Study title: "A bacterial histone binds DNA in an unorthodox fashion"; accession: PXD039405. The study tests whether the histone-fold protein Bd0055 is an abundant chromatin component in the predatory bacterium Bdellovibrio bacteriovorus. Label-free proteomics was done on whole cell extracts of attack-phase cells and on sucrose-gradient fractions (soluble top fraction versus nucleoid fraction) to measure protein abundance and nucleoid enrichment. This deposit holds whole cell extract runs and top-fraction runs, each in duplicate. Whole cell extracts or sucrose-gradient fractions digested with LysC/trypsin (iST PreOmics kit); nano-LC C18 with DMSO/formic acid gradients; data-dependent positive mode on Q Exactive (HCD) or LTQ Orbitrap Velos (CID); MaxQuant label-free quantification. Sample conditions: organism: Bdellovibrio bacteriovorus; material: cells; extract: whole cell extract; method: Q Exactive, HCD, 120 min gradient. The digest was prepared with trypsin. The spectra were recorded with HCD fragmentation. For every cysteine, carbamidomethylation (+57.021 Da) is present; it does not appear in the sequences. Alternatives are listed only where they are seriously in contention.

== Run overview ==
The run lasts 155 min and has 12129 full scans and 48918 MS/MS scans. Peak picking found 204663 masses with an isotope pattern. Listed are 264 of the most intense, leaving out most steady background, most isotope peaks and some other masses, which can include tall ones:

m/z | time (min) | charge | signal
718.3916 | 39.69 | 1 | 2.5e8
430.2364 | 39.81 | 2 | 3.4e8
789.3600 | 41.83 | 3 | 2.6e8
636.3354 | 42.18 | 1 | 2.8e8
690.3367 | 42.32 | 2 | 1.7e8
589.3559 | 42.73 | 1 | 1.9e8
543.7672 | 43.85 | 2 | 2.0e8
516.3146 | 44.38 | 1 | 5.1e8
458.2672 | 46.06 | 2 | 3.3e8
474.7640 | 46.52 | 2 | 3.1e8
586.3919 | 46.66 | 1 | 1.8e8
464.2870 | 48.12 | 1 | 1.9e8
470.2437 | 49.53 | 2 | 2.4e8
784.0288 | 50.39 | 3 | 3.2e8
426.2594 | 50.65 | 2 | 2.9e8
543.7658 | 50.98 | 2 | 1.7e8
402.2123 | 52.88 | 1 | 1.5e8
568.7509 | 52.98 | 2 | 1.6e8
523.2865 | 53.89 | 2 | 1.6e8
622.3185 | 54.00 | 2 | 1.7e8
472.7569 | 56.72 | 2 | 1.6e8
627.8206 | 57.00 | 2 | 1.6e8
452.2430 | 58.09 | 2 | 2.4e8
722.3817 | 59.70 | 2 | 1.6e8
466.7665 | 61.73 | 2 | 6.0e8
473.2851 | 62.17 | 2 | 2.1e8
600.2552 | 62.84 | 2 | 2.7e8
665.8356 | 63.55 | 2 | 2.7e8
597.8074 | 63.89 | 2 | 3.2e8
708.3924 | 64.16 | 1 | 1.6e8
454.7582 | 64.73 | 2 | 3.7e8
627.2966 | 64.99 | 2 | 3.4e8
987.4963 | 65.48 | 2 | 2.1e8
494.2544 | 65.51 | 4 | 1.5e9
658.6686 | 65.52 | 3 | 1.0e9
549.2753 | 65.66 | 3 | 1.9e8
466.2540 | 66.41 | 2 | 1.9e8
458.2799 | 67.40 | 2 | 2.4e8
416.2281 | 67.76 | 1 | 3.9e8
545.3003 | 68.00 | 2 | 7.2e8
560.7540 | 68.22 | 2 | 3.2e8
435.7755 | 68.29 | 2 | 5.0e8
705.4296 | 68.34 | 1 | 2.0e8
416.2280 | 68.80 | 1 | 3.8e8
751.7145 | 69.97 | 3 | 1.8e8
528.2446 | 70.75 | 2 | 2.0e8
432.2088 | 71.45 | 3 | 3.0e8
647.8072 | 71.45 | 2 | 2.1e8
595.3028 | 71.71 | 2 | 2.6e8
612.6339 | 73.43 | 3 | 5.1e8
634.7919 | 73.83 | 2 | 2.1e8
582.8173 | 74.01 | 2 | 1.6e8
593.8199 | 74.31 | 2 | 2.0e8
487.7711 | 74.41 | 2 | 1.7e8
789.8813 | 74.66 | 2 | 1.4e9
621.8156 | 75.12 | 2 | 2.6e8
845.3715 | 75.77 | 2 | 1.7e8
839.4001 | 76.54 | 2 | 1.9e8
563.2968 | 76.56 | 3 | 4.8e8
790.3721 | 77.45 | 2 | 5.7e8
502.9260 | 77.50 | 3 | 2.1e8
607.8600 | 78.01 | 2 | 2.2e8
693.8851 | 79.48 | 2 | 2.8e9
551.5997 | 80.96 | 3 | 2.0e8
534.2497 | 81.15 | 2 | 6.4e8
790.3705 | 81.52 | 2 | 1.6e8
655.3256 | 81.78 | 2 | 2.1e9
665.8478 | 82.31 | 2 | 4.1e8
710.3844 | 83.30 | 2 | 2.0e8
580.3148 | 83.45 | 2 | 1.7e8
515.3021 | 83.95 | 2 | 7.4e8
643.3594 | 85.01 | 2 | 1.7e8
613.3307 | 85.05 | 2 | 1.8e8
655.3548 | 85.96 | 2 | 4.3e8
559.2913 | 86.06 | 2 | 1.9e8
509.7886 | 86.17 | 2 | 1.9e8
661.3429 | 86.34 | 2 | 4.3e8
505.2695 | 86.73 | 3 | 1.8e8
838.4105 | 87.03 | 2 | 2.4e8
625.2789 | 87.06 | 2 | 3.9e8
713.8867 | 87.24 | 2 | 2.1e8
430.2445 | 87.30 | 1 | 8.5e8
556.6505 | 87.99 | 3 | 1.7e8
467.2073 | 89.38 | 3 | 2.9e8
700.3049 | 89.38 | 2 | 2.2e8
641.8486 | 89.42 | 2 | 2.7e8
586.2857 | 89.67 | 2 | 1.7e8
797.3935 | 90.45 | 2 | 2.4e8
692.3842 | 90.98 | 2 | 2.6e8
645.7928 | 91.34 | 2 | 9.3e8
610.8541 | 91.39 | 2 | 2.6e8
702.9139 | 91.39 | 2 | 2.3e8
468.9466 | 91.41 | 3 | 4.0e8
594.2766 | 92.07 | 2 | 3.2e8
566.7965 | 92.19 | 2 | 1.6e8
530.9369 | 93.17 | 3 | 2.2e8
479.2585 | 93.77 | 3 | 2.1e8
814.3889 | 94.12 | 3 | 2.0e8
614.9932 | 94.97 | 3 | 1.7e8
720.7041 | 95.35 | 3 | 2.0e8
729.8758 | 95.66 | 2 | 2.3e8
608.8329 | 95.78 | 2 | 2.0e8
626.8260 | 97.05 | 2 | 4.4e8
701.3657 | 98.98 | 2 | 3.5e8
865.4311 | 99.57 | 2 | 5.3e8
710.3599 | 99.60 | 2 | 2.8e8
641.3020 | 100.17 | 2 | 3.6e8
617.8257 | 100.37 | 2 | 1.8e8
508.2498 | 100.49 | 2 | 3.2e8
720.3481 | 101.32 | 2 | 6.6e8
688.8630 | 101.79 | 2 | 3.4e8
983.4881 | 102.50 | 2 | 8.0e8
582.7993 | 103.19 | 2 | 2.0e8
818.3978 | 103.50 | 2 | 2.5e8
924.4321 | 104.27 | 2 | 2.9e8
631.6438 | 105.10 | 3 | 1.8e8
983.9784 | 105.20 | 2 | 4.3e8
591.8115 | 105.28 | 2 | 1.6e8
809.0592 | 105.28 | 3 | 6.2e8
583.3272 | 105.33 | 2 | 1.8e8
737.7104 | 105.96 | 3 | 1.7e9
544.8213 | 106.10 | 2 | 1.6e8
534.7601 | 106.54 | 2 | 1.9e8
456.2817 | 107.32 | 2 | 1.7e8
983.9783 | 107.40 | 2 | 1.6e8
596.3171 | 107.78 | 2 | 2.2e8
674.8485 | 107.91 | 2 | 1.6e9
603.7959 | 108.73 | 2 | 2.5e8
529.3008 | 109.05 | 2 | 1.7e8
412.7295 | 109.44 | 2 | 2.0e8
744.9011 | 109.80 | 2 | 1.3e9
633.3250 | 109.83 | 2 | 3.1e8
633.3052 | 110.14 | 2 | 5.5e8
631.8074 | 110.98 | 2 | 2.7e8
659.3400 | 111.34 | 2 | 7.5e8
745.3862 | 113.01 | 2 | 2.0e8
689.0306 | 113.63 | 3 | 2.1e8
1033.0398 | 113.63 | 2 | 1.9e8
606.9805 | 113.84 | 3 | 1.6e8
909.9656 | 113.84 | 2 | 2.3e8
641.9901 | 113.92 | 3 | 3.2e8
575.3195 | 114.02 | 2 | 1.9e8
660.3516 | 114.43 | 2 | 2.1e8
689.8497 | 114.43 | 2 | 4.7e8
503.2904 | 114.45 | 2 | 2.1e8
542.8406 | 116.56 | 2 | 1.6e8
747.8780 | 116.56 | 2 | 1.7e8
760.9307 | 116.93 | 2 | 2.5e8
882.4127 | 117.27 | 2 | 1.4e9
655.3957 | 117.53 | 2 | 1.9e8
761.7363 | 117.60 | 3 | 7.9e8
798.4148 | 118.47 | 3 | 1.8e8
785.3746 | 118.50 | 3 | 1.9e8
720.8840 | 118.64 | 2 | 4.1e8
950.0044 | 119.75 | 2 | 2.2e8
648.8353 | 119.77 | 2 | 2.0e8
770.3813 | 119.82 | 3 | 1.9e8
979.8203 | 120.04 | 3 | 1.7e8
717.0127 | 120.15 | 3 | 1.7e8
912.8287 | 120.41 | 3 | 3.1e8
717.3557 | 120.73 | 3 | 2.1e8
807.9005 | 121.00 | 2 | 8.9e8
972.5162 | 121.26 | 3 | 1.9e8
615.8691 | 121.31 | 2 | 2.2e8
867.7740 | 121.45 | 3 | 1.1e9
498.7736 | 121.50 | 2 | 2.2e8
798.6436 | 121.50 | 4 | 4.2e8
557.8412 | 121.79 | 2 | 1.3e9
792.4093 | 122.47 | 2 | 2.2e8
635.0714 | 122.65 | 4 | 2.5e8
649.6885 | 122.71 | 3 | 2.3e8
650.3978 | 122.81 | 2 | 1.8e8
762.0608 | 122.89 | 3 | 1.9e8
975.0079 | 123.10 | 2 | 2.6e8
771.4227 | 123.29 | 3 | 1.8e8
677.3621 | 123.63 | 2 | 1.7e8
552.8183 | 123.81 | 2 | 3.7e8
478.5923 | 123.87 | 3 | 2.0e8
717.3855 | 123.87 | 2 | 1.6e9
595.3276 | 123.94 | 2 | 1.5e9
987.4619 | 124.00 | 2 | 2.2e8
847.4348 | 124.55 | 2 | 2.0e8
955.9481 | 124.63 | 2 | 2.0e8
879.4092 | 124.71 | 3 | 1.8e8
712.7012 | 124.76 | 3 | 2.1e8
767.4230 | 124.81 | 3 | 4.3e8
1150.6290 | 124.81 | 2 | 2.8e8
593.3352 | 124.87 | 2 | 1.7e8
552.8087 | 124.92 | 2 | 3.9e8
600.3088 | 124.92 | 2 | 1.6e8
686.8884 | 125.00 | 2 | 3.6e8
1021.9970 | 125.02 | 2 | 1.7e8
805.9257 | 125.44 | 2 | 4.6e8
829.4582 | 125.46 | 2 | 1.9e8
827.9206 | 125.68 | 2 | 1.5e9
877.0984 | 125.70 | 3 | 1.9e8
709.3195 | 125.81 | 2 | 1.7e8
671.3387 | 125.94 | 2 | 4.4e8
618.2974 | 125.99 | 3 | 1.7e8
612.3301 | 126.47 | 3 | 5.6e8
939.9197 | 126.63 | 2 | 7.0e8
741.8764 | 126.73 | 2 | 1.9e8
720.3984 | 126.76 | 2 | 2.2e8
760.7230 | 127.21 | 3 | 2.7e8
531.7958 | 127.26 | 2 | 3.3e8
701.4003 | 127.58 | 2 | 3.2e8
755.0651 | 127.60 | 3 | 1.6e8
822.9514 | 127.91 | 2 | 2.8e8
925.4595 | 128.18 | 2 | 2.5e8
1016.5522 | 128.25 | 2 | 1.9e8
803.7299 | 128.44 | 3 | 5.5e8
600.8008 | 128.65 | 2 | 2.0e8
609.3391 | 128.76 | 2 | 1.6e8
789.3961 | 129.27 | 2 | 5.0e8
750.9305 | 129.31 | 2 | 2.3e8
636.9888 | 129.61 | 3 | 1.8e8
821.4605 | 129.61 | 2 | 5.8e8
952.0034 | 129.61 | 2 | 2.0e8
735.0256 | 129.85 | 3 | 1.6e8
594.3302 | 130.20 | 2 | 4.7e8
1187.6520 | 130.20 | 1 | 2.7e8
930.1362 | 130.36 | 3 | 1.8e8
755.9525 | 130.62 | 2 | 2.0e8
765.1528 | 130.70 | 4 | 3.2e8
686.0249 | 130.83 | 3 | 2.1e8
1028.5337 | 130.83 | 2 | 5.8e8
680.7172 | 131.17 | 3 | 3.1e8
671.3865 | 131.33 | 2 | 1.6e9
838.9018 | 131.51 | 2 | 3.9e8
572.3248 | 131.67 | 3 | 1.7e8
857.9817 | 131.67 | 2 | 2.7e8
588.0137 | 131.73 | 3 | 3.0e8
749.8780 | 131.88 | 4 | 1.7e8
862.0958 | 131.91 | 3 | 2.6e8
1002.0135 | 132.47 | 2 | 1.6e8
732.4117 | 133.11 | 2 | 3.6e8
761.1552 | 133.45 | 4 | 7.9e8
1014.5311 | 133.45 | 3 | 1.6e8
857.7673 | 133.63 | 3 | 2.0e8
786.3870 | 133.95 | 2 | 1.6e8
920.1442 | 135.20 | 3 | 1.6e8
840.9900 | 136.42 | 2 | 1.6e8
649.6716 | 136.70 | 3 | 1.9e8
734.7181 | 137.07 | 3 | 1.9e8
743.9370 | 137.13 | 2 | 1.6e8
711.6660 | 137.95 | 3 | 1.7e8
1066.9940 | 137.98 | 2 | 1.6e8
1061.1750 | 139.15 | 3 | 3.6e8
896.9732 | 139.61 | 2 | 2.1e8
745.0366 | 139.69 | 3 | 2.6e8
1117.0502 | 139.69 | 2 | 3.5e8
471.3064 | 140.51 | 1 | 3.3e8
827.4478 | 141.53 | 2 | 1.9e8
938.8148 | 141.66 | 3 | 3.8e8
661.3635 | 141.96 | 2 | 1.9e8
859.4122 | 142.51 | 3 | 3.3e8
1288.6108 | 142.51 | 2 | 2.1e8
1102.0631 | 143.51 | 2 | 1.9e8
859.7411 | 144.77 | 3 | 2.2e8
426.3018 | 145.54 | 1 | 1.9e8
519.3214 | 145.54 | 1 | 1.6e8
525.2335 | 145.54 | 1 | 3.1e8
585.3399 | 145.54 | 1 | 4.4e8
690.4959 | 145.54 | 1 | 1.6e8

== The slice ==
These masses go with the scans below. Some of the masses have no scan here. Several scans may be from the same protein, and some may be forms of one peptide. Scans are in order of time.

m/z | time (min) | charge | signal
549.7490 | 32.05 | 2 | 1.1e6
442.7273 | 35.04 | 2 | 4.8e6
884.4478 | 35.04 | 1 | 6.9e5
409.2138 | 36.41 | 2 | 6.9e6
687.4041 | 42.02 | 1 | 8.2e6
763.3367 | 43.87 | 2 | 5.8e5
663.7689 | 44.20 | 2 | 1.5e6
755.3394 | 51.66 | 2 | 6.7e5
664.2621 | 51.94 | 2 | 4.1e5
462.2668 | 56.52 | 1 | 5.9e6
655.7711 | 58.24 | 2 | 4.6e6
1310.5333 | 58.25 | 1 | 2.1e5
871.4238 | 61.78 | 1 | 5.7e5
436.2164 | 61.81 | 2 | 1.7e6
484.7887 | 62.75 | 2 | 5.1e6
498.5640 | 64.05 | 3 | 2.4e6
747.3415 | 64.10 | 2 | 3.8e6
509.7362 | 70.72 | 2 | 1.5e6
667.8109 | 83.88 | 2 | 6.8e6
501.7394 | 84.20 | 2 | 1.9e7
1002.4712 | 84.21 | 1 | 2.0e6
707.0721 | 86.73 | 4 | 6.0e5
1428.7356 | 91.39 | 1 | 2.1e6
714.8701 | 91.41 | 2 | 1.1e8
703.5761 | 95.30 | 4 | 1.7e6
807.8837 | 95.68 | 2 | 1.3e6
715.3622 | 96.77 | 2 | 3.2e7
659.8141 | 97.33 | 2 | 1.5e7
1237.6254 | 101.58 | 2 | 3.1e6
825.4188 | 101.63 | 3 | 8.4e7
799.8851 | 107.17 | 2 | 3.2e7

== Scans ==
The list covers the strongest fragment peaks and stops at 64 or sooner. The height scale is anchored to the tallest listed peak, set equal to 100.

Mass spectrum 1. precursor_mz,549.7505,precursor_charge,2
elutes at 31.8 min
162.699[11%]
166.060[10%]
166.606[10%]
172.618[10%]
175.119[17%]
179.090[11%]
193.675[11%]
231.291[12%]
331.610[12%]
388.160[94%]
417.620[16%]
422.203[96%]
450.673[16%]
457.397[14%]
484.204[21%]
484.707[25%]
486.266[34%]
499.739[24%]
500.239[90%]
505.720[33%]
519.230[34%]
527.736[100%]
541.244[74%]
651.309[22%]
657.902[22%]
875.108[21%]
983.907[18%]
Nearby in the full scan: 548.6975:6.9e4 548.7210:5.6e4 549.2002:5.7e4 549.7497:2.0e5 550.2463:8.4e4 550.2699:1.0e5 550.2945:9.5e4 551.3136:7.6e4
Potential peptides: no reliable match

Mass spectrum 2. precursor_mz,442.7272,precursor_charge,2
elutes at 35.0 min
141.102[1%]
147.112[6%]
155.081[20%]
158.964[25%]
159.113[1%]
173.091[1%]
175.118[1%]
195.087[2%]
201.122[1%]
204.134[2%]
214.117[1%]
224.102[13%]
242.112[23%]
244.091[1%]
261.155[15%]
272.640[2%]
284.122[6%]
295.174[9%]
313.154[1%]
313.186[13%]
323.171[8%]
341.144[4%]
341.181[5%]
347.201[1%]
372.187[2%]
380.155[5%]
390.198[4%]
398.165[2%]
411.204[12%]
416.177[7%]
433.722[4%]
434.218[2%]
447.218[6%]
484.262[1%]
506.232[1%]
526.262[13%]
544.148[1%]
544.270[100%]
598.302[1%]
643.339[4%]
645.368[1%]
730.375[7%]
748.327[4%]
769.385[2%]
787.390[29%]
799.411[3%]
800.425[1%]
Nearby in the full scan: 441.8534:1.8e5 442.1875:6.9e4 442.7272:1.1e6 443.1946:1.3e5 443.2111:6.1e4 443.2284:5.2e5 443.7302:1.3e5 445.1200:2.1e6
Potential peptides:
#1 PGSVPGEGGK	firm
Fragment assignments: 147.112 y1 | 155.081 b2 | 204.134 y2 | 214.117 a3 | 224.102 b3-H2O | 242.112 b3 | 244.091 internal-GEG | 261.155 y3 | 272.640 y6++ | 284.122 internal-PGE | 313.186 a4 | 323.171 b4-H2O | 341.144 internal-PGEG | 341.181 b4 | 372.187 y4-H2O | 390.198 y4 | 398.165 internal-PGEGG | 433.722 precursor-H2O++ | 434.218 precursor-NH3++ | 447.218 y5 | 526.262 y6-H2O | 544.270 y6 | 643.339 y7 | 730.375 y8 | 769.385 y9-H2O | 787.390 y9

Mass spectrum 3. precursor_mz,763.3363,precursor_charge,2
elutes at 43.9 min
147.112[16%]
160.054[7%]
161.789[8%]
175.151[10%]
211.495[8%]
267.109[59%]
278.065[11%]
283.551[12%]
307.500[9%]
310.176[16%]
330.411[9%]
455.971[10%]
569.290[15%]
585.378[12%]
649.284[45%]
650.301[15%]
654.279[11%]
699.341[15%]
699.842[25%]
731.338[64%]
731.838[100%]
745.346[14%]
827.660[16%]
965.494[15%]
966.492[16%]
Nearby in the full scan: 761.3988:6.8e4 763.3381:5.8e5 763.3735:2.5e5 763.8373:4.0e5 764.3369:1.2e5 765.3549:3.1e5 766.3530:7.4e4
Potential peptides:
#1 HEM(+15.99)M(+15.99)PAVEASTYK	good
Fragment assignments: 147.112 y1 | 267.109 b2 | 310.176 y2 | 569.290 y5 | 731.338 precursor-CH4SO++ | 731.838 precursor-CH4SO++ 13C | 965.494 y9 | 966.492 y9 13C

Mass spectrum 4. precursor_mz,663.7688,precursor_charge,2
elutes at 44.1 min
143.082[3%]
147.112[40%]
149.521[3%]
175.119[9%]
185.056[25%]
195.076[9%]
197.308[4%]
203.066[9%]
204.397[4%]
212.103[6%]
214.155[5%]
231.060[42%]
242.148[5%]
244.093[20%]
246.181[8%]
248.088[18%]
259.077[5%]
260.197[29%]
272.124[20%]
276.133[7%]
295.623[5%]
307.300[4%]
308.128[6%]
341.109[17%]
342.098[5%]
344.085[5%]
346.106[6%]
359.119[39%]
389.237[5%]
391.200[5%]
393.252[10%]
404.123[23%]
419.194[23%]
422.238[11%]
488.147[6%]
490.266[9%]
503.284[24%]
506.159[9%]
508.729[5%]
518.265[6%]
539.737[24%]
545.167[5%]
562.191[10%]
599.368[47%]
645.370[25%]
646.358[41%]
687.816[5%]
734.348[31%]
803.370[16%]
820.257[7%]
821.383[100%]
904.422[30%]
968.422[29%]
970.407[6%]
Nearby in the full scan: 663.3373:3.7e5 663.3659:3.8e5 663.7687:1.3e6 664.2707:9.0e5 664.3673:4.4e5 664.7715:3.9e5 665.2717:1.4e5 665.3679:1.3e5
Potential peptides:
#1 DDQM(+15.99)SACNEIK	firm
Fragment assignments: 147.112 y1 | 203.066 a2 | 231.060 b2 | 244.093 internal-DQ | 260.197 y2 | 341.109 b3-H2O | 342.098 b3-NH3 | 359.119 b3 | 389.237 y3 | 404.123 internal-CNE | 488.147 b4-H2O | 503.284 y4 | 506.159 b4 | 539.737 y9-H2O++ | 734.348 y6 | 803.370 y7-H2O | 821.383 y7 | 904.422 y8-CH4SO | 968.422 y8

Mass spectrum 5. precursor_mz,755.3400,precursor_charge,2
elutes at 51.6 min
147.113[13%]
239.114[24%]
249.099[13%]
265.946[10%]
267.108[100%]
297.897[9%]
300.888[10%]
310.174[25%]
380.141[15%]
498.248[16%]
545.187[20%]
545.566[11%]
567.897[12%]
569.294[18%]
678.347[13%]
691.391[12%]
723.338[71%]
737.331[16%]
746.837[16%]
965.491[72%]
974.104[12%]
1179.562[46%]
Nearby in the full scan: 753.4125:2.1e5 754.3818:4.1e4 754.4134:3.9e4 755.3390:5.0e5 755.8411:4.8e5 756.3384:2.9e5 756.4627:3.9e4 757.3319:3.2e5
Compared with scan 3, this peptide measures about 15.99 Da lighter. The peaks in common include scan 3's b2, y1, y2, y5 and y9.
Potential peptides:
#1 HEMM(+15.99)PAVEASTYK	fair
#2 HEM(+15.99)MPAVEASTYK	speculative
Positional isomers that this scan does not fully resolve.
Fragment assignments (top candidate): 147.113 y1 | 239.114 a2 | 249.099 b2-H2O | 267.108 b2 | 310.174 y2 | 380.141 b3-H2O | 498.248 y4 | 545.187 b4 | 569.294 y5 | 723.338 precursor-CH4SO++ | 746.837 precursor-NH3++ | 965.491 y9 | 1179.562 y11-CH4SO

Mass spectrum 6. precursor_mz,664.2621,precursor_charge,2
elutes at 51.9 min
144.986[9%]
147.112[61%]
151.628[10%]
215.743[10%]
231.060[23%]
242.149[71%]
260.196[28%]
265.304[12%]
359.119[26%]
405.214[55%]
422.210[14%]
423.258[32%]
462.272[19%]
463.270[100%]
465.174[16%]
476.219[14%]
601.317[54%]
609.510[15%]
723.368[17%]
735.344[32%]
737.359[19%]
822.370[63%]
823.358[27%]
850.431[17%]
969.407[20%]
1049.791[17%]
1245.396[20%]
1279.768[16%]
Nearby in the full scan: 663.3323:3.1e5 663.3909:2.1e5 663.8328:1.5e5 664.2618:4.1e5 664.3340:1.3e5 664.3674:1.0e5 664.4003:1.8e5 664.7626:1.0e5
Against scan 4, the neutral mass is about 0.99 Da heavier. Recurring here: that scan's b2, b3, y1 and y2. Shifted by that mass: scan 4's y6 to 735.344, y7 to 822.370, y8 to 969.407.
Potential peptides:
#1 DDQM(+15.99)SACN(+0.98)EIK	good
Fragment assignments: 147.112 y1 | 231.060 b2 | 260.196 y2 | 359.119 b3 | 735.344 y6 | 822.370 y7 | 969.407 y8

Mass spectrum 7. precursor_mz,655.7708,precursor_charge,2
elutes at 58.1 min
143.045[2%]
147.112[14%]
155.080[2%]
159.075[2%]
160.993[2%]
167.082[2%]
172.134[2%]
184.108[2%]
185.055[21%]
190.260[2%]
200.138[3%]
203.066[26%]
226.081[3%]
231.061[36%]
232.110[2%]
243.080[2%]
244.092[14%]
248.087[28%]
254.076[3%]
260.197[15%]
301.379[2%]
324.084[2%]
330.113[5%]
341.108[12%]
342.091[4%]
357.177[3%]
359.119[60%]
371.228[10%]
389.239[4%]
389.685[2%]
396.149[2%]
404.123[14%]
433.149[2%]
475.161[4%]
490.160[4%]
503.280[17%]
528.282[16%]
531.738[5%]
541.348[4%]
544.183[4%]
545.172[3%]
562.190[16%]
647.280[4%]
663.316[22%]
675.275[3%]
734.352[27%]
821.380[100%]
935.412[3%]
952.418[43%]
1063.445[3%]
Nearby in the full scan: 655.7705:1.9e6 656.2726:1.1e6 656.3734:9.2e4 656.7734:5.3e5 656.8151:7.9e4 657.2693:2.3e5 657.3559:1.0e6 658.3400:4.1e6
Against scan 4, the neutral mass is about 16.00 Da lighter. Shared peaks include that scan's b2, b3, y1, y2, y3, y4, y6 and y7. Shifted by that mass: scan 4's b4 to 490.160, y8 to 952.418.
Potential peptides:
#1 DDQMSACNEIK	firm
Fragment assignments: 147.112 y1 | 159.075 internal-SA | 203.066 a2 | 231.061 b2 | 244.092 internal-DQ | 260.197 y2 | 341.108 b3-H2O | 342.091 b3-NH3 | 357.177 internal-NEI | 359.119 b3 | 371.228 y3-H2O | 389.239 y3 | 404.123 internal-CNE | 433.149 internal-SACN | 475.161 internal-ACNE | 490.160 b4 | 503.280 y4 | 531.738 y9-H2O++ | 663.316 y5 | 734.352 y6 | 821.380 y7 | 952.418 y8 | 1063.445 y9-NH3

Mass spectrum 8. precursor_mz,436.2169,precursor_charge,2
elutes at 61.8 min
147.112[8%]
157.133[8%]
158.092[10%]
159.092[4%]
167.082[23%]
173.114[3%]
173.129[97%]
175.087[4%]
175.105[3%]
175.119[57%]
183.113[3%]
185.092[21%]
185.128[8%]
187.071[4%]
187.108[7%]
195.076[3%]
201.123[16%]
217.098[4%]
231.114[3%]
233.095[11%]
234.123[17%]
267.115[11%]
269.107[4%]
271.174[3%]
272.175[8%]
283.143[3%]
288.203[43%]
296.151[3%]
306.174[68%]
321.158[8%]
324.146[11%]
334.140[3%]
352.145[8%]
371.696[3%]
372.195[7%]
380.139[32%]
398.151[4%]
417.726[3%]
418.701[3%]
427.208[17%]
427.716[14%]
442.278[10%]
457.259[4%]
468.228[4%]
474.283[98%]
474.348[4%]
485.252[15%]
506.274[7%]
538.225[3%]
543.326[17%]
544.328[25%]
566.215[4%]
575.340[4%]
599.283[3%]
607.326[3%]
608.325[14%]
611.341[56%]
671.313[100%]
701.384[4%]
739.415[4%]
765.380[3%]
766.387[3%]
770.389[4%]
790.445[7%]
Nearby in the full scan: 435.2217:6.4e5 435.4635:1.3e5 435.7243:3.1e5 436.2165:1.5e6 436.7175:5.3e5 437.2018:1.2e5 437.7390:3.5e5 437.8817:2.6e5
Potential peptides:
#1 TVGEFYR	good
Fragment assignments: 158.092 y1-NH3 | 173.129 a2 | 175.119 y1 | 183.113 b2-H2O | 201.123 b2 | 321.158 y2-NH3 | 334.140 internal-GEF | 427.208 precursor-H2O++ | 468.228 y3-NH3 | 485.252 y3 | 671.313 y5 | 770.389 y6

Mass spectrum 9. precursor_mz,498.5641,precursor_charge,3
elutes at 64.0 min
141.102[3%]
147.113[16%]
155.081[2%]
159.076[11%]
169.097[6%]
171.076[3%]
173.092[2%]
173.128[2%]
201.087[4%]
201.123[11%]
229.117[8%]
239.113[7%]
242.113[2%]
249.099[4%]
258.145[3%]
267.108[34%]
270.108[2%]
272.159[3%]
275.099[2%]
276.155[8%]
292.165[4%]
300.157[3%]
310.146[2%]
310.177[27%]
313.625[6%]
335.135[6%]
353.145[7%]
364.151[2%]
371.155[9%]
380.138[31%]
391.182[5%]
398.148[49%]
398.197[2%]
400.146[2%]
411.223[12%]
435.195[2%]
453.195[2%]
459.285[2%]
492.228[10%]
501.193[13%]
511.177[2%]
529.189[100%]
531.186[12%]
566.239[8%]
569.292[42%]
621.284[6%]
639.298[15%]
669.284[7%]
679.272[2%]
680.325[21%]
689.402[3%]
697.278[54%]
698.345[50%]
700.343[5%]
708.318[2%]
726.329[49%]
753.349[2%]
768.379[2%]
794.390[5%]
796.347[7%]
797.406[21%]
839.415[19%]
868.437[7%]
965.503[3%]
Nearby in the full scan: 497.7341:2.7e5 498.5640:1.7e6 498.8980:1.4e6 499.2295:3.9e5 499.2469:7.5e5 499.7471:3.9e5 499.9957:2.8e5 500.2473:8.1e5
Compared with scan 3, the neutral mass is about 31.99 Da lighter. Shared peaks include scan 3's b2, y1, y2 and y5.
Potential peptides:
#1 HEMMPAVEASTYK	firm
Fragment assignments: 141.102 internal-PA-CO | 147.113 y1 | 159.076 internal-AS | 169.097 internal-PA | 173.092 internal-EA-CO | 201.087 internal-EA | 201.123 internal-VE-CO | 229.117 internal-VE | 239.113 a2 | 249.099 b2-H2O | 267.108 b2 | 292.165 y2-H2O | 300.157 internal-AVE | 310.177 y2 | 313.625 b5++ | 380.138 b3-H2O | 398.148 b3 | 411.223 y3 | 501.193 a4 | 511.177 b4-H2O | 529.189 b4 | 569.292 y5 | 669.284 a6 | 679.272 b6-H2O | 680.325 y6-H2O | 697.278 b6 | 796.347 b7 | 797.406 y7 | 868.437 y8

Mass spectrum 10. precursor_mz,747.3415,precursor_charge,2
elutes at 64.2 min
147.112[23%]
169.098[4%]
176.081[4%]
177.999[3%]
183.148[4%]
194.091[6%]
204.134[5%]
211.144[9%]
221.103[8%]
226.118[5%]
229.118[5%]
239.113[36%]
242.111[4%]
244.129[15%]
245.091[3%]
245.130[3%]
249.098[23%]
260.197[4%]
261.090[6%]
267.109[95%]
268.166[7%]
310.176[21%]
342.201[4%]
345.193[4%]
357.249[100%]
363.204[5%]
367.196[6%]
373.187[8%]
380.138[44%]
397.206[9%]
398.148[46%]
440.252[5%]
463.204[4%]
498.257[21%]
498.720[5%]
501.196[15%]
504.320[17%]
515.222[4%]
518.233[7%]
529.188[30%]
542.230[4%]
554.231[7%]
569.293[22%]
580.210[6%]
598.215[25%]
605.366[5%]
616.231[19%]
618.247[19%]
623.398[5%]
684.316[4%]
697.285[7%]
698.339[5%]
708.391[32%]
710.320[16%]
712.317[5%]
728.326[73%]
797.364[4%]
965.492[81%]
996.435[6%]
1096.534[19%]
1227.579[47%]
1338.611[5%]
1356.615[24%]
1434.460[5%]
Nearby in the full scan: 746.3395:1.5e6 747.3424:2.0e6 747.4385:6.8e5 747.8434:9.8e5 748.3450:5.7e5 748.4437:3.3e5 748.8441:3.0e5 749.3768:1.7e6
Same neutral mass as scan 9, at another charge and at about the same time. Recurring here: that scan's b2, b3, b4, b6, y1, y2 and y5.
Potential peptides:
#1 HEMMPAVEASTYK	firm
Fragment assignments: 147.112 y1 | 169.098 internal-PA | 229.118 internal-VE | 239.113 a2 | 249.098 b2-H2O | 261.090 internal-EM | 267.109 b2 | 268.166 internal-PAV | 310.176 y2 | 380.138 b3-H2O | 397.206 internal-PAVE | 398.148 b3 | 463.204 b8++ | 498.257 y4 | 498.720 b9++ | 501.196 a4 | 529.188 b4 | 542.230 b10++ | 569.293 y5 | 697.285 b6 | 698.339 y6 | 965.492 y9 | 996.435 b9 | 1096.534 y10 | 1227.579 y11 | 1338.611 y12-H2O | 1356.615 y12

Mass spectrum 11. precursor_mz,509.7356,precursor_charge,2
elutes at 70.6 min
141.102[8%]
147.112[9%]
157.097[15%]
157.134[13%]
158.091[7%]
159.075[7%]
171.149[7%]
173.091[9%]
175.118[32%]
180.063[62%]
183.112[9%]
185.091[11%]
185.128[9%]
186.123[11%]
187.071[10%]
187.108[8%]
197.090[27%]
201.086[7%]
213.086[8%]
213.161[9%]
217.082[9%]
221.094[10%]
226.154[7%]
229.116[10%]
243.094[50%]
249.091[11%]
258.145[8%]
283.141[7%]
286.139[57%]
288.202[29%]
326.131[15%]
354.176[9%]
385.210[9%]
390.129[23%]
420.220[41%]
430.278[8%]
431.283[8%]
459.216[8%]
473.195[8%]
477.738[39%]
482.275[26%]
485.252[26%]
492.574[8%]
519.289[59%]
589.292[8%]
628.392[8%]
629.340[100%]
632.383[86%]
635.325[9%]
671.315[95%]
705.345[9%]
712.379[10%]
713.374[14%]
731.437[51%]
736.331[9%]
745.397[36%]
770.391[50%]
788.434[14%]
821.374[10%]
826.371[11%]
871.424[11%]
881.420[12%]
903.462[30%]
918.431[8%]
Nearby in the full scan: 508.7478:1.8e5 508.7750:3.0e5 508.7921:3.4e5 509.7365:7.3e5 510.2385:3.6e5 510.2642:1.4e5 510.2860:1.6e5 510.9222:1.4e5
Compared with scan 8, this peptide measures about 147.04 Da heavier. Shared peaks include that scan's y1, y3, y5 and y6.
Potential peptides:
#1 M(+15.99)TVGEFYR	firm
Fragment assignments: 158.091 y1-NH3 | 175.118 y1 | 185.091 b2-CH4SO | 221.094 a2 | 249.091 b2 | 477.738 precursor-CH4SO++ | 485.252 y3 | 671.315 y5 | 770.391 y6 | 871.424 y7

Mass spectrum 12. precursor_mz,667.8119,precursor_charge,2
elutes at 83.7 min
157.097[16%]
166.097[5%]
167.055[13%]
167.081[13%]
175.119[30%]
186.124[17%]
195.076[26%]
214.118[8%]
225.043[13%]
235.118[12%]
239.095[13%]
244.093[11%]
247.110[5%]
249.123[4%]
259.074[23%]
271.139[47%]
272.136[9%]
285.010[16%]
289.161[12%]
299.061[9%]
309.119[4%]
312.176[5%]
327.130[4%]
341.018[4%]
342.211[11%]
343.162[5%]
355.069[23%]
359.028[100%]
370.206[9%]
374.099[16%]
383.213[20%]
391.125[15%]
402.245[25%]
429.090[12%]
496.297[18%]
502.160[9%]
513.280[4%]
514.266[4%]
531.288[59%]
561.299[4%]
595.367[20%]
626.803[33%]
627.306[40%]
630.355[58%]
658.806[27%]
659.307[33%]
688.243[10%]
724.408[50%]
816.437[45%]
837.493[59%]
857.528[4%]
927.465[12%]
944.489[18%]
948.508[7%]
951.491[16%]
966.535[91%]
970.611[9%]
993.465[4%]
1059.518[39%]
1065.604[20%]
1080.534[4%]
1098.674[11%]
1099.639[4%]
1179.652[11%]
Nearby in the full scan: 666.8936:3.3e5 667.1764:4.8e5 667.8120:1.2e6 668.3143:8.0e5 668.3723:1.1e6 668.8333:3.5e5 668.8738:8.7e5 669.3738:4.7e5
Potential peptides:
#1 QM(+15.99)DQWVELNR	firm
Fragment assignments: 175.119 y1 | 259.074 b2-NH3 | 272.136 y2-NH3 | 289.161 y2 | 327.130 b3-CH4SO | 374.099 b3-NH3 | 391.125 b3 | 402.245 y3 | 502.160 b4-NH3 | 513.280 y4-H2O | 514.266 y4-NH3 | 531.288 y4 | 630.355 y5 | 658.806 precursor-H2O++ | 659.307 precursor-H2O++ 13C | 688.243 b5-NH3 | 816.437 y6 | 927.465 y7-NH3 | 944.489 y7 | 1059.518 y8
Probable second peptide in the scan: GVNVEIEVLAHR, 2+, precursor 668.37. Ions: 157.097 b2 | 271.139 b3 | 312.176 y2 | 370.206 b4 | 383.213 y3 | 496.297 y4 | 595.367 y5 | 724.408 y6 | 837.493 y7 | 966.535 y8 | 1065.604 y9 | 1179.652 y10

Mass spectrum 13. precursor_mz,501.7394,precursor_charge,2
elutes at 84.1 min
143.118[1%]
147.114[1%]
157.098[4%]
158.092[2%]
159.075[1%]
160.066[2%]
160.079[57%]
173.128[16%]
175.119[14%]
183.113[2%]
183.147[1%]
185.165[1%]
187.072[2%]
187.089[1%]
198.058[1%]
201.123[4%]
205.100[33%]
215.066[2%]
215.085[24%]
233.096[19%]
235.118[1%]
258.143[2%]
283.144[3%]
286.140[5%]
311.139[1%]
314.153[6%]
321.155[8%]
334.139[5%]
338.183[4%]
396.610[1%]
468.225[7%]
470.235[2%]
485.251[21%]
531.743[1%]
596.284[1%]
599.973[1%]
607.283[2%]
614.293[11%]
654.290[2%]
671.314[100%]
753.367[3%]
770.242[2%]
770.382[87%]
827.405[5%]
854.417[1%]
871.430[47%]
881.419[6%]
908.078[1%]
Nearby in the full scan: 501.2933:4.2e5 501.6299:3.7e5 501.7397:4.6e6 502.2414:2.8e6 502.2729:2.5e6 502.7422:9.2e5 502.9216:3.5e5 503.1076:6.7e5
Relative to scan 11, this peptide measures about 15.99 Da lighter. The peaks in common include scan 11's y1, y3, y5, y6 and y7. Shifted by that mass: that scan's b2 to 233.096.
Potential peptides:
#1 MTVGEFYR	firm
Fragment assignments: 157.098 internal-VG | 158.092 y1-NH3 | 159.075 internal-GE-CO | 173.128 internal-TV-CO | 175.119 y1 | 183.113 internal-TV-H2O | 187.072 internal-GE | 201.123 internal-TV | 205.100 a2 | 215.085 b2-H2O | 233.096 b2 | 258.143 internal-TVG | 283.144 internal-FY-CO | 286.140 internal-VGE | 311.139 internal-FY | 314.153 b3-H2O | 321.155 y2-NH3 | 334.139 internal-GEF | 338.183 y2 | 468.225 y3-NH3 | 485.251 y3 | 596.284 y4-H2O | 614.293 y4 | 654.290 y5-NH3 | 671.314 y5 | 770.382 y6 | 871.430 y7

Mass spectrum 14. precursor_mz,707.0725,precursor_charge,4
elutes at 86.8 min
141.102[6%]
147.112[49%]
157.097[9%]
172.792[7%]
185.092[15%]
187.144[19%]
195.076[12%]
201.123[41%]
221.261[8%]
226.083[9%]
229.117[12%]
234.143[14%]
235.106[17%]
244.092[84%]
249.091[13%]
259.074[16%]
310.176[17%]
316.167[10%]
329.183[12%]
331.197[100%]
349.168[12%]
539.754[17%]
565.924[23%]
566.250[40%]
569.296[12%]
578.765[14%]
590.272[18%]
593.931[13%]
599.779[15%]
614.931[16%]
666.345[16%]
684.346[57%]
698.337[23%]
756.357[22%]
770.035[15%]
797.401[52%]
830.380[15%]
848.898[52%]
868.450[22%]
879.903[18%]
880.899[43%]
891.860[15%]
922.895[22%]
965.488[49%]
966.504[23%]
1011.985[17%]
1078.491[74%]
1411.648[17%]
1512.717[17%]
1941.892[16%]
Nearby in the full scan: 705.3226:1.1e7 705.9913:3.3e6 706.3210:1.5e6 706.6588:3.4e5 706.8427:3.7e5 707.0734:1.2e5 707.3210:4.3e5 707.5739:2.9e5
Potential peptides:
#1 QM(+15.99)DQWVELNRHEM(+15.99)MPAVEASTYK	tentative
#2 QM(+15.99)DQWVELNRHEMM(+15.99)PAVEASTYK	tentative
#3 QMDQWVELNRHEM(+15.99)M(+15.99)PAVEASTYK	speculative
Positional isomers that this scan does not fully resolve.
Fragment assignments (top candidate): 147.112 y1 | 259.074 b2-NH3 | 310.176 y2 | 569.296 y5 | 698.337 y6 | 797.401 y7 | 868.450 y8 | 965.488 y9

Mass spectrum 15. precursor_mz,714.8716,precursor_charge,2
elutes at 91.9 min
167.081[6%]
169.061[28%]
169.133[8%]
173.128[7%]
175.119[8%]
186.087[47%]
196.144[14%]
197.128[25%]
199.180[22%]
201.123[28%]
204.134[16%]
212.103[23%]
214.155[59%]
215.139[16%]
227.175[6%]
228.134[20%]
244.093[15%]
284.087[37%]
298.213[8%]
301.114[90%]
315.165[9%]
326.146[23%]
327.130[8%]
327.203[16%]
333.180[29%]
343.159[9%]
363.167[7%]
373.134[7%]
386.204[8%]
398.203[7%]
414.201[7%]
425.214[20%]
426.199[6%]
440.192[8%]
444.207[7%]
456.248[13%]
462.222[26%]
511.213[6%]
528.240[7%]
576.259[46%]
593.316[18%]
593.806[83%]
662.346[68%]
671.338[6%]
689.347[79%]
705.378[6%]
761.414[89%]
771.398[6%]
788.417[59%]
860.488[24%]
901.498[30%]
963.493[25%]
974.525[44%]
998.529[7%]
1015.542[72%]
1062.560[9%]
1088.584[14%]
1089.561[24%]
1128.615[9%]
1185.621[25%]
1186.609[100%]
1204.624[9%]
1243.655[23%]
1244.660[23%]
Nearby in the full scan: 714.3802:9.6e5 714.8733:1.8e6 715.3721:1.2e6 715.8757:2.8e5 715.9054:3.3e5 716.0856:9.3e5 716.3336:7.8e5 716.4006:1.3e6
Potential peptides:
#1 GQDINLVLNEEGK	firm
Fragment assignments: 169.061 b2-NH3 | 186.087 b2 | 204.134 y2 | 228.134 internal-IN | 244.093 internal-QD | 284.087 b3-NH3 | 301.114 b3 | 315.165 y3-H2O | 327.203 internal-NLV | 333.180 y3 | 343.159 internal-DIN | 373.134 internal-NEE | 386.204 a4 | 414.201 b4 | 444.207 y4-H2O | 456.248 internal-DINL | 462.222 y4 | 511.213 b5-NH3 | 528.240 b5 | 576.259 y5 | 671.338 y6-H2O | 689.347 y6 | 788.417 y7 | 901.498 y8 | 1015.542 y9 | 1128.615 y10 | 1243.655 y11 | 1244.660 y11 13C

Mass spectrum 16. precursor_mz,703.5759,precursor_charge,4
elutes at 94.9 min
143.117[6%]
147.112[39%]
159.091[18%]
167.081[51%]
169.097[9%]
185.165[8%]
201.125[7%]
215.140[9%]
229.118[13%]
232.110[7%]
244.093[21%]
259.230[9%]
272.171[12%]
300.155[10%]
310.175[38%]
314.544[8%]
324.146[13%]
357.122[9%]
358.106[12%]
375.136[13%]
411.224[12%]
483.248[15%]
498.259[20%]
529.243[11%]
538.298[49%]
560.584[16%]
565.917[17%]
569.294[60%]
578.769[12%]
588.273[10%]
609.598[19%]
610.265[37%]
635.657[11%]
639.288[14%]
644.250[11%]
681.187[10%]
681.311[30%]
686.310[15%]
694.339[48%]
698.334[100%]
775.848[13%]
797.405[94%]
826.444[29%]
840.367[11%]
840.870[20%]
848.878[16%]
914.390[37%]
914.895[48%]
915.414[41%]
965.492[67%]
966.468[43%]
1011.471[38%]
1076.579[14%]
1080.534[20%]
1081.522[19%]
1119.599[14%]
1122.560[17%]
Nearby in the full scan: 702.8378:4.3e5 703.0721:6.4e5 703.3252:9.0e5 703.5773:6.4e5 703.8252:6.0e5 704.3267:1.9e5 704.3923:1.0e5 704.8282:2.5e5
Potential peptides:
#1 QMDQWVELNRHEM(+15.99)MPAVEASTYK at M+2	tentative
#2 QMDQWVELNRHEMM(+15.99)PAVEASTYK at M+2	tentative
Positional isomers that this scan does not fully resolve.
Fragment assignments (top candidate): 147.112 y1 | 159.091 imm W | 169.097 internal-PA | 201.125 internal-VE-CO | 229.118 internal-VE | 232.110 a2 | 244.093 internal-DQ | 300.155 internal-AVE | 310.175 y2 | 357.122 b3-H2O | 358.106 b3-NH3 | 375.136 b3 | 411.224 y3 | 483.248 y9++ | 498.259 y4 | 529.243 internal-DQWV | 569.294 y5 | 681.311 y6-NH3 | 698.334 y6 | 797.405 y7 | 914.390 b14-NH3++ | 914.895 b14-NH3++ 13C | 965.492 y9 | 1011.471 y17++

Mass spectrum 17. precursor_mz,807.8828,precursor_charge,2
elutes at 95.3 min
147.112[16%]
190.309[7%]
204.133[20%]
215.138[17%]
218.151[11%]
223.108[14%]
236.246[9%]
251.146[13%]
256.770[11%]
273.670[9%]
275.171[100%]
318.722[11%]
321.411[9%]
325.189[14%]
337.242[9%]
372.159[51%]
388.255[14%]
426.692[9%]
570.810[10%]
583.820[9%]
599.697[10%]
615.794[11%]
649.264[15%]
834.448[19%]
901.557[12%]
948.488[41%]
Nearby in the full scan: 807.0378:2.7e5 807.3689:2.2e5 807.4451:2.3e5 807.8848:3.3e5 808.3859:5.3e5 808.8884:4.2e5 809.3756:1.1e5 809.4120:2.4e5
Potential peptides:
#1 ELM(+15.99)NYNNFNAIAGK	good
Fragment assignments: 147.112 y1 | 204.133 y2 | 215.138 a2 | 275.171 y3 | 372.159 b3-H2O | 388.255 y4 | 649.264 b5-H2O | 834.448 y8 | 948.488 y9

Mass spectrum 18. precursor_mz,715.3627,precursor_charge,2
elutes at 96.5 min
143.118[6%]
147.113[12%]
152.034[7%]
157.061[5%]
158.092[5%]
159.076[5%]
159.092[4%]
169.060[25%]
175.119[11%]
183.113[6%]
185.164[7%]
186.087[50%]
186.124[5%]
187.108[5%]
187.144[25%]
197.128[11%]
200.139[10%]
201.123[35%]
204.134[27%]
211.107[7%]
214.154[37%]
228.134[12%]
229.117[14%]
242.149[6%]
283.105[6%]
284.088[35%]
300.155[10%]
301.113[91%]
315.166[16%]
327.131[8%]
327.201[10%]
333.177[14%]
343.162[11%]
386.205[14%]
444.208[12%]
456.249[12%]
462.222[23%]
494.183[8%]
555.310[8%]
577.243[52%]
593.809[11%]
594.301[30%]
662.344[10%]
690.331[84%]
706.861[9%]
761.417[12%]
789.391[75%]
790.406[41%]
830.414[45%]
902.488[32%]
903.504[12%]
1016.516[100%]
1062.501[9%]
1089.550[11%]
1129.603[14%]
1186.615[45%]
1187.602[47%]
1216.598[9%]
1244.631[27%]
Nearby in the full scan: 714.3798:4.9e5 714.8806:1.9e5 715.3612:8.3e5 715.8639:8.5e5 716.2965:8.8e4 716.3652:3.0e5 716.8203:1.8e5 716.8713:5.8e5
Against scan 15, the neutral mass is about 0.98 Da heavier. Recurring here: that scan's b2, b3, y2, y3 and y4. Shifted by that mass: scan 15's y5 to 577.243, y6 to 690.331, y7 to 789.391, y8 to 902.488, y9 to 1016.516.
Potential peptides:
#1 GQDINLVLN(+0.98)EEGK	firm
Fragment assignments: 147.113 y1 | 158.092 a2 | 169.060 b2-NH3 | 186.087 b2 | 186.124 y2-H2O | 187.108 y2-NH3 | 200.139 internal-IN-CO | 201.123 internal-DI-CO | 204.134 y2 | 228.134 internal-IN | 229.117 internal-DI | 283.105 b3-H2O | 284.088 b3-NH3 | 301.113 b3 | 315.166 y3-H2O | 327.201 internal-NLV | 333.177 y3 | 343.162 internal-DIN | 444.208 y4-H2O | 462.222 y4 | 577.243 y5 | 690.331 y6 | 706.861 precursor-NH3++ | 789.391 y7 | 902.488 y8 | 1016.516 y9 | 1129.603 y10 | 1244.631 y11

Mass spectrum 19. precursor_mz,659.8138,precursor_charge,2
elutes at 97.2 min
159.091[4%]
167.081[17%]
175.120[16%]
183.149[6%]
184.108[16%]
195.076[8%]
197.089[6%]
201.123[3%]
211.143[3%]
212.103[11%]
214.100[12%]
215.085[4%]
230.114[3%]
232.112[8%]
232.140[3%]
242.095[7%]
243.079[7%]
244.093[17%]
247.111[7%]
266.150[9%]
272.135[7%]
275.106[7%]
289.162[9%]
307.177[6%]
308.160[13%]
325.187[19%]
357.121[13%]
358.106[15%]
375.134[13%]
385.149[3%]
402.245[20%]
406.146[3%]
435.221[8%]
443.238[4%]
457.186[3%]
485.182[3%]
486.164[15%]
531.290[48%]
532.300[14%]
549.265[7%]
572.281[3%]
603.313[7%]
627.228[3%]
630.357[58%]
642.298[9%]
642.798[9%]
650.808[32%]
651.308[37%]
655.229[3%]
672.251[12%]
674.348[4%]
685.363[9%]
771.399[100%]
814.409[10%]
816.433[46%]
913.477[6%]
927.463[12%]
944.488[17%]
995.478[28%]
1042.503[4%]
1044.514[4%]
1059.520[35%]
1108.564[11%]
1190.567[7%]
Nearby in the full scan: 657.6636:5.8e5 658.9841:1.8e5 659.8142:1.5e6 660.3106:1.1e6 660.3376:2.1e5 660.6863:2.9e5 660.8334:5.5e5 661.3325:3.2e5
Relative to scan 12, this peptide measures about 16.00 Da lighter. Recurring here: scan 12's y1, y2, y3, y4, y5, y6, y7 and y8. Shifted by that mass: that scan's b3 to 375.134.
Potential peptides:
#1 QMDQWVELNR	firm
Fragment assignments: 159.091 imm W | 175.120 y1 | 232.112 a2 | 242.095 b2-H2O | 243.079 b2-NH3 | 244.093 internal-DQ | 272.135 y2-NH3 | 289.162 y2 | 357.121 b3-H2O | 358.106 b3-NH3 | 375.134 b3 | 402.245 y3 | 485.182 b4-H2O | 486.164 b4-NH3 | 531.290 y4 | 630.357 y5 | 650.808 precursor-H2O++ | 651.308 precursor-NH3++ | 672.251 b5-NH3 | 816.433 y6 | 927.463 y7-NH3 | 944.488 y7 | 1042.503 y8-NH3 | 1059.520 y8 | 1190.567 y9

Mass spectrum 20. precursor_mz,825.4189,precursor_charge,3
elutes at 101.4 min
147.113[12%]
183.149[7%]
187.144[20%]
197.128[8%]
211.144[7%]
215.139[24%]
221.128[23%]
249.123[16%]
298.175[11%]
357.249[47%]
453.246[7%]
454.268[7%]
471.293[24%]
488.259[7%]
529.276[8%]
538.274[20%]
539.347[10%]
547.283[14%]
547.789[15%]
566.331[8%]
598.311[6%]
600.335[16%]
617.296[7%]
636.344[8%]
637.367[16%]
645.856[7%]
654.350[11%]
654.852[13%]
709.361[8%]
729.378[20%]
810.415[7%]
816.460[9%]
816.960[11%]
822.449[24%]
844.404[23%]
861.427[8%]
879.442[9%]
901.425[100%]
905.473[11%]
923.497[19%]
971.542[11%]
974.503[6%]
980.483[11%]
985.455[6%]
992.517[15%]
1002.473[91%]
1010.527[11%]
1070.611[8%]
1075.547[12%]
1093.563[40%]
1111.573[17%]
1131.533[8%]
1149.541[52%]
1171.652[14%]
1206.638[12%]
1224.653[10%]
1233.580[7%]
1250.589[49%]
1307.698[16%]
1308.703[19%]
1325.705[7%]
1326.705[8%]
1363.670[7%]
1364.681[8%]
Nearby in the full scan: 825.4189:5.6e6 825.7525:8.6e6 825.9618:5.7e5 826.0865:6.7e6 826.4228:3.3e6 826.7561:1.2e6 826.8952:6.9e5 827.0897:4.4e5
Potential peptides:
#1 LTLTHAGQTSTLTFTGDEENPLK	firm
Fragment assignments: 147.113 y1 | 183.149 internal-PL-CO | 187.144 a2 | 197.128 b2-H2O | 211.144 internal-PL | 215.139 b2 | 221.128 internal-TF-CO | 249.123 internal-TF | 357.249 y3 | 453.246 b9-H2O++ | 454.268 y4-NH3 | 471.293 y4 | 547.283 b11-H2O++ | 547.789 b11-H2O++ 13C | 566.331 b5 | 600.335 y5 | 637.367 b6 | 654.350 b13-H2O++ | 654.852 b13-H2O++ 13C | 729.378 y6 | 822.449 b8 | 844.404 y7 | 901.425 y8 | 923.497 b9 | 985.455 y9-NH3 | 992.517 b10-H2O | 1002.473 y9 | 1010.527 b10 | 1093.563 b11-H2O | 1111.573 b11 | 1131.533 y10-H2O | 1149.541 y10 | 1206.638 b12-H2O | 1224.653 b12 | 1250.589 y11 | 1307.698 b13-H2O | 1308.703 b13-H2O 13C | 1325.705 b13 | 1326.705 b13 13C | 1363.670 y12 | 1364.681 y12 13C

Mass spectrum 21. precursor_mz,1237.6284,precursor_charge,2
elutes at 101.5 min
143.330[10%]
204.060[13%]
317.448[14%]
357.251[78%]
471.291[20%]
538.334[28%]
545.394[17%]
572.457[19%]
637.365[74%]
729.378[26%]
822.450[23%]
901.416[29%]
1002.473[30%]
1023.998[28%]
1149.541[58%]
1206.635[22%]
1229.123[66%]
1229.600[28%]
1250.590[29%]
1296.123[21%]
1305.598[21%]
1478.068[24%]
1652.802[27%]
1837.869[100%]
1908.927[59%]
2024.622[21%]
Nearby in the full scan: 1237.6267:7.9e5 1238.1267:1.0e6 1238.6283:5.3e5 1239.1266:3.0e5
Same neutral mass as scan 20, in a different charge state and at about the same time. Recurring here: that scan's b8, y3, y4, y6, y8, y9, y10 and y11.
Potential peptides:
#1 LTLTHAGQTSTLTFTGDEENPLK	good
Fragment assignments: 357.251 y3 | 471.291 y4 | 637.365 b6 | 729.378 y6 | 822.450 b8 | 901.416 y8 | 1002.473 y9 | 1149.541 y10 | 1206.635 b12-H2O | 1229.123 precursor-NH3++ | 1250.590 y11 | 1652.802 y15 | 1837.869 y17 | 1908.927 y18

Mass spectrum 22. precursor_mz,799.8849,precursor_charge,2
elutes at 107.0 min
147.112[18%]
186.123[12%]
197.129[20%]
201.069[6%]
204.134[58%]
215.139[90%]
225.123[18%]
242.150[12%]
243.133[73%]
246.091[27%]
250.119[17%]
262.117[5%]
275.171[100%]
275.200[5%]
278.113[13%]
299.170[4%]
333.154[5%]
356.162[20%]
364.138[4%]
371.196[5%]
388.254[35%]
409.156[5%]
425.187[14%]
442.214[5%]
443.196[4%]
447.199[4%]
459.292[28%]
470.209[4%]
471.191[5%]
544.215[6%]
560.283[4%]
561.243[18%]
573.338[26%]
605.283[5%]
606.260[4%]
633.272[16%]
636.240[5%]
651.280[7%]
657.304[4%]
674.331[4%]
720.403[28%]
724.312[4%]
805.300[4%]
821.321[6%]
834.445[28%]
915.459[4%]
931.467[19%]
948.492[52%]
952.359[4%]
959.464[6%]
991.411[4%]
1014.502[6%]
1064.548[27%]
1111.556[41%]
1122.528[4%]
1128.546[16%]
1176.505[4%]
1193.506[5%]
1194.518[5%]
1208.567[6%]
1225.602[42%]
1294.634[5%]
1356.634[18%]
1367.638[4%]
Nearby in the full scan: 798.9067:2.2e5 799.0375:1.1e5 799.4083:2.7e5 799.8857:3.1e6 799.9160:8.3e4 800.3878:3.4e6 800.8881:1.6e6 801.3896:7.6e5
Against scan 17, the neutral mass is about 16.00 Da lighter. The peaks in common include that scan's y1, y2, y3, y4, y8 and y9.
Potential peptides:
#1 ELMNYNNFNAIAGK	firm
Fragment assignments: 147.112 y1 | 186.123 y2-H2O | 204.134 y2 | 215.139 a2 | 225.123 b2-H2O | 242.150 internal-IAG | 243.133 b2 | 246.091 internal-MN | 250.119 internal-NY-CO | 262.117 internal-NF | 275.171 y3 | 278.113 internal-NY | 299.170 internal-NAI | 333.154 internal-FNA | 356.162 b3-H2O | 388.254 y4 | 409.156 internal-MNY | 447.199 internal-NFNA | 459.292 y5 | 470.209 b4-H2O | 471.191 b4-NH3 | 573.338 y6 | 633.272 b5-H2O | 651.280 b5 | 720.403 y7 | 834.445 y8 | 931.467 y9-NH3 | 948.492 y9 | 1111.556 y10 | 1193.506 b10-H2O | 1194.518 b10-H2O 13C | 1208.567 y11-NH3 | 1225.602 y11 | 1356.634 y12

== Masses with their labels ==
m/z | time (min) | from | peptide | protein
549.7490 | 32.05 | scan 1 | not assigned | -
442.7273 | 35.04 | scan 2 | PGSVPGEGGK | Uncharacterized protein (Q6MLF3)
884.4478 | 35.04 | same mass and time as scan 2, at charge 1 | PGSVPGEGGK | Uncharacterized protein (Q6MLF3)
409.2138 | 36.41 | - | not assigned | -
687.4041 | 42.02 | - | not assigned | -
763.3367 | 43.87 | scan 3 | HEM(+15.99)M(+15.99)PAVEASTYK | Uncharacterized protein (Q6MLF3)
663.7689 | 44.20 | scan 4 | DDQM(+15.99)SACNEIK | Uncharacterized protein (Q6MLF3)
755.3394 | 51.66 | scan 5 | HEMM(+15.99)PAVEASTYK (site uncertain) | Uncharacterized protein (Q6MLF3)
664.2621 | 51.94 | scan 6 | DDQM(+15.99)SACN(+0.98)EIK | Uncharacterized protein (Q6MLF3)
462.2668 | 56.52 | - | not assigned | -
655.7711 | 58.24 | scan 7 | DDQMSACNEIK | Uncharacterized protein (Q6MLF3)
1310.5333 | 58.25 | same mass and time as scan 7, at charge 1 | DDQMSACNEIK | Uncharacterized protein (Q6MLF3)
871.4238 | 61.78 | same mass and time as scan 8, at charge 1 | TVGEFYR | Uncharacterized protein (Q6MLF3)
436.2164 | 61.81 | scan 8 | TVGEFYR | Uncharacterized protein (Q6MLF3)
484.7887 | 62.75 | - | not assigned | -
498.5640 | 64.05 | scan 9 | HEMMPAVEASTYK | Uncharacterized protein (Q6MLF3)
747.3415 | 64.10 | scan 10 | HEMMPAVEASTYK | Uncharacterized protein (Q6MLF3)
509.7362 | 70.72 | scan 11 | M(+15.99)TVGEFYR | Uncharacterized protein (Q6MLF3)
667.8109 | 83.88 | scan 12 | QM(+15.99)DQWVELNR | Uncharacterized protein (Q6MLF3)
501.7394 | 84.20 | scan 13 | MTVGEFYR | Uncharacterized protein (Q6MLF3)
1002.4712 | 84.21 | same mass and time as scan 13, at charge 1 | MTVGEFYR | Uncharacterized protein (Q6MLF3)
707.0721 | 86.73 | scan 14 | QM(+15.99)DQWVELNRHEM(+15.99)MPAVEASTYK (site uncertain) | Uncharacterized protein (Q6MLF3)
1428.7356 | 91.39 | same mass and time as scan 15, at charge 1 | GQDINLVLNEEGK | Uncharacterized protein (Q6MLF3)
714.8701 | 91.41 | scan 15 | GQDINLVLNEEGK | Uncharacterized protein (Q6MLF3)
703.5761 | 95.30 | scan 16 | QMDQWVELNRHEM(+15.99)MPAVEASTYK at M+2 (site uncertain) | Uncharacterized protein (Q6MLF3)
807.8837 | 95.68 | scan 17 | ELM(+15.99)NYNNFNAIAGK | Uncharacterized protein (Q6MLF3)
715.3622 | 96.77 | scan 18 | GQDINLVLN(+0.98)EEGK | Uncharacterized protein (Q6MLF3)
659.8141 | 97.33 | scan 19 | QMDQWVELNR | Uncharacterized protein (Q6MLF3)
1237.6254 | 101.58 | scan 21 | LTLTHAGQTSTLTFTGDEENPLK | Uncharacterized protein (Q6MLF3)
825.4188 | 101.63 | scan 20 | LTLTHAGQTSTLTFTGDEENPLK | Uncharacterized protein (Q6MLF3)
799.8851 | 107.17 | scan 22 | ELMNYNNFNAIAGK | Uncharacterized protein (Q6MLF3)

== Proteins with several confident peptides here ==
- Scans 2, 3, 4, 5, 6, 7, 8, 9, 10, 11, 12, 13, 14, 15, 16, 17, 18, 19, 20, 21 and 22: 10 peptides of Uncharacterized protein (Bd2058, Q6MLF3). These scans cover residues 67-74, 87-109, 119-141, 151-164, 361-373, 413-423 and 455-464 of its 621 residues.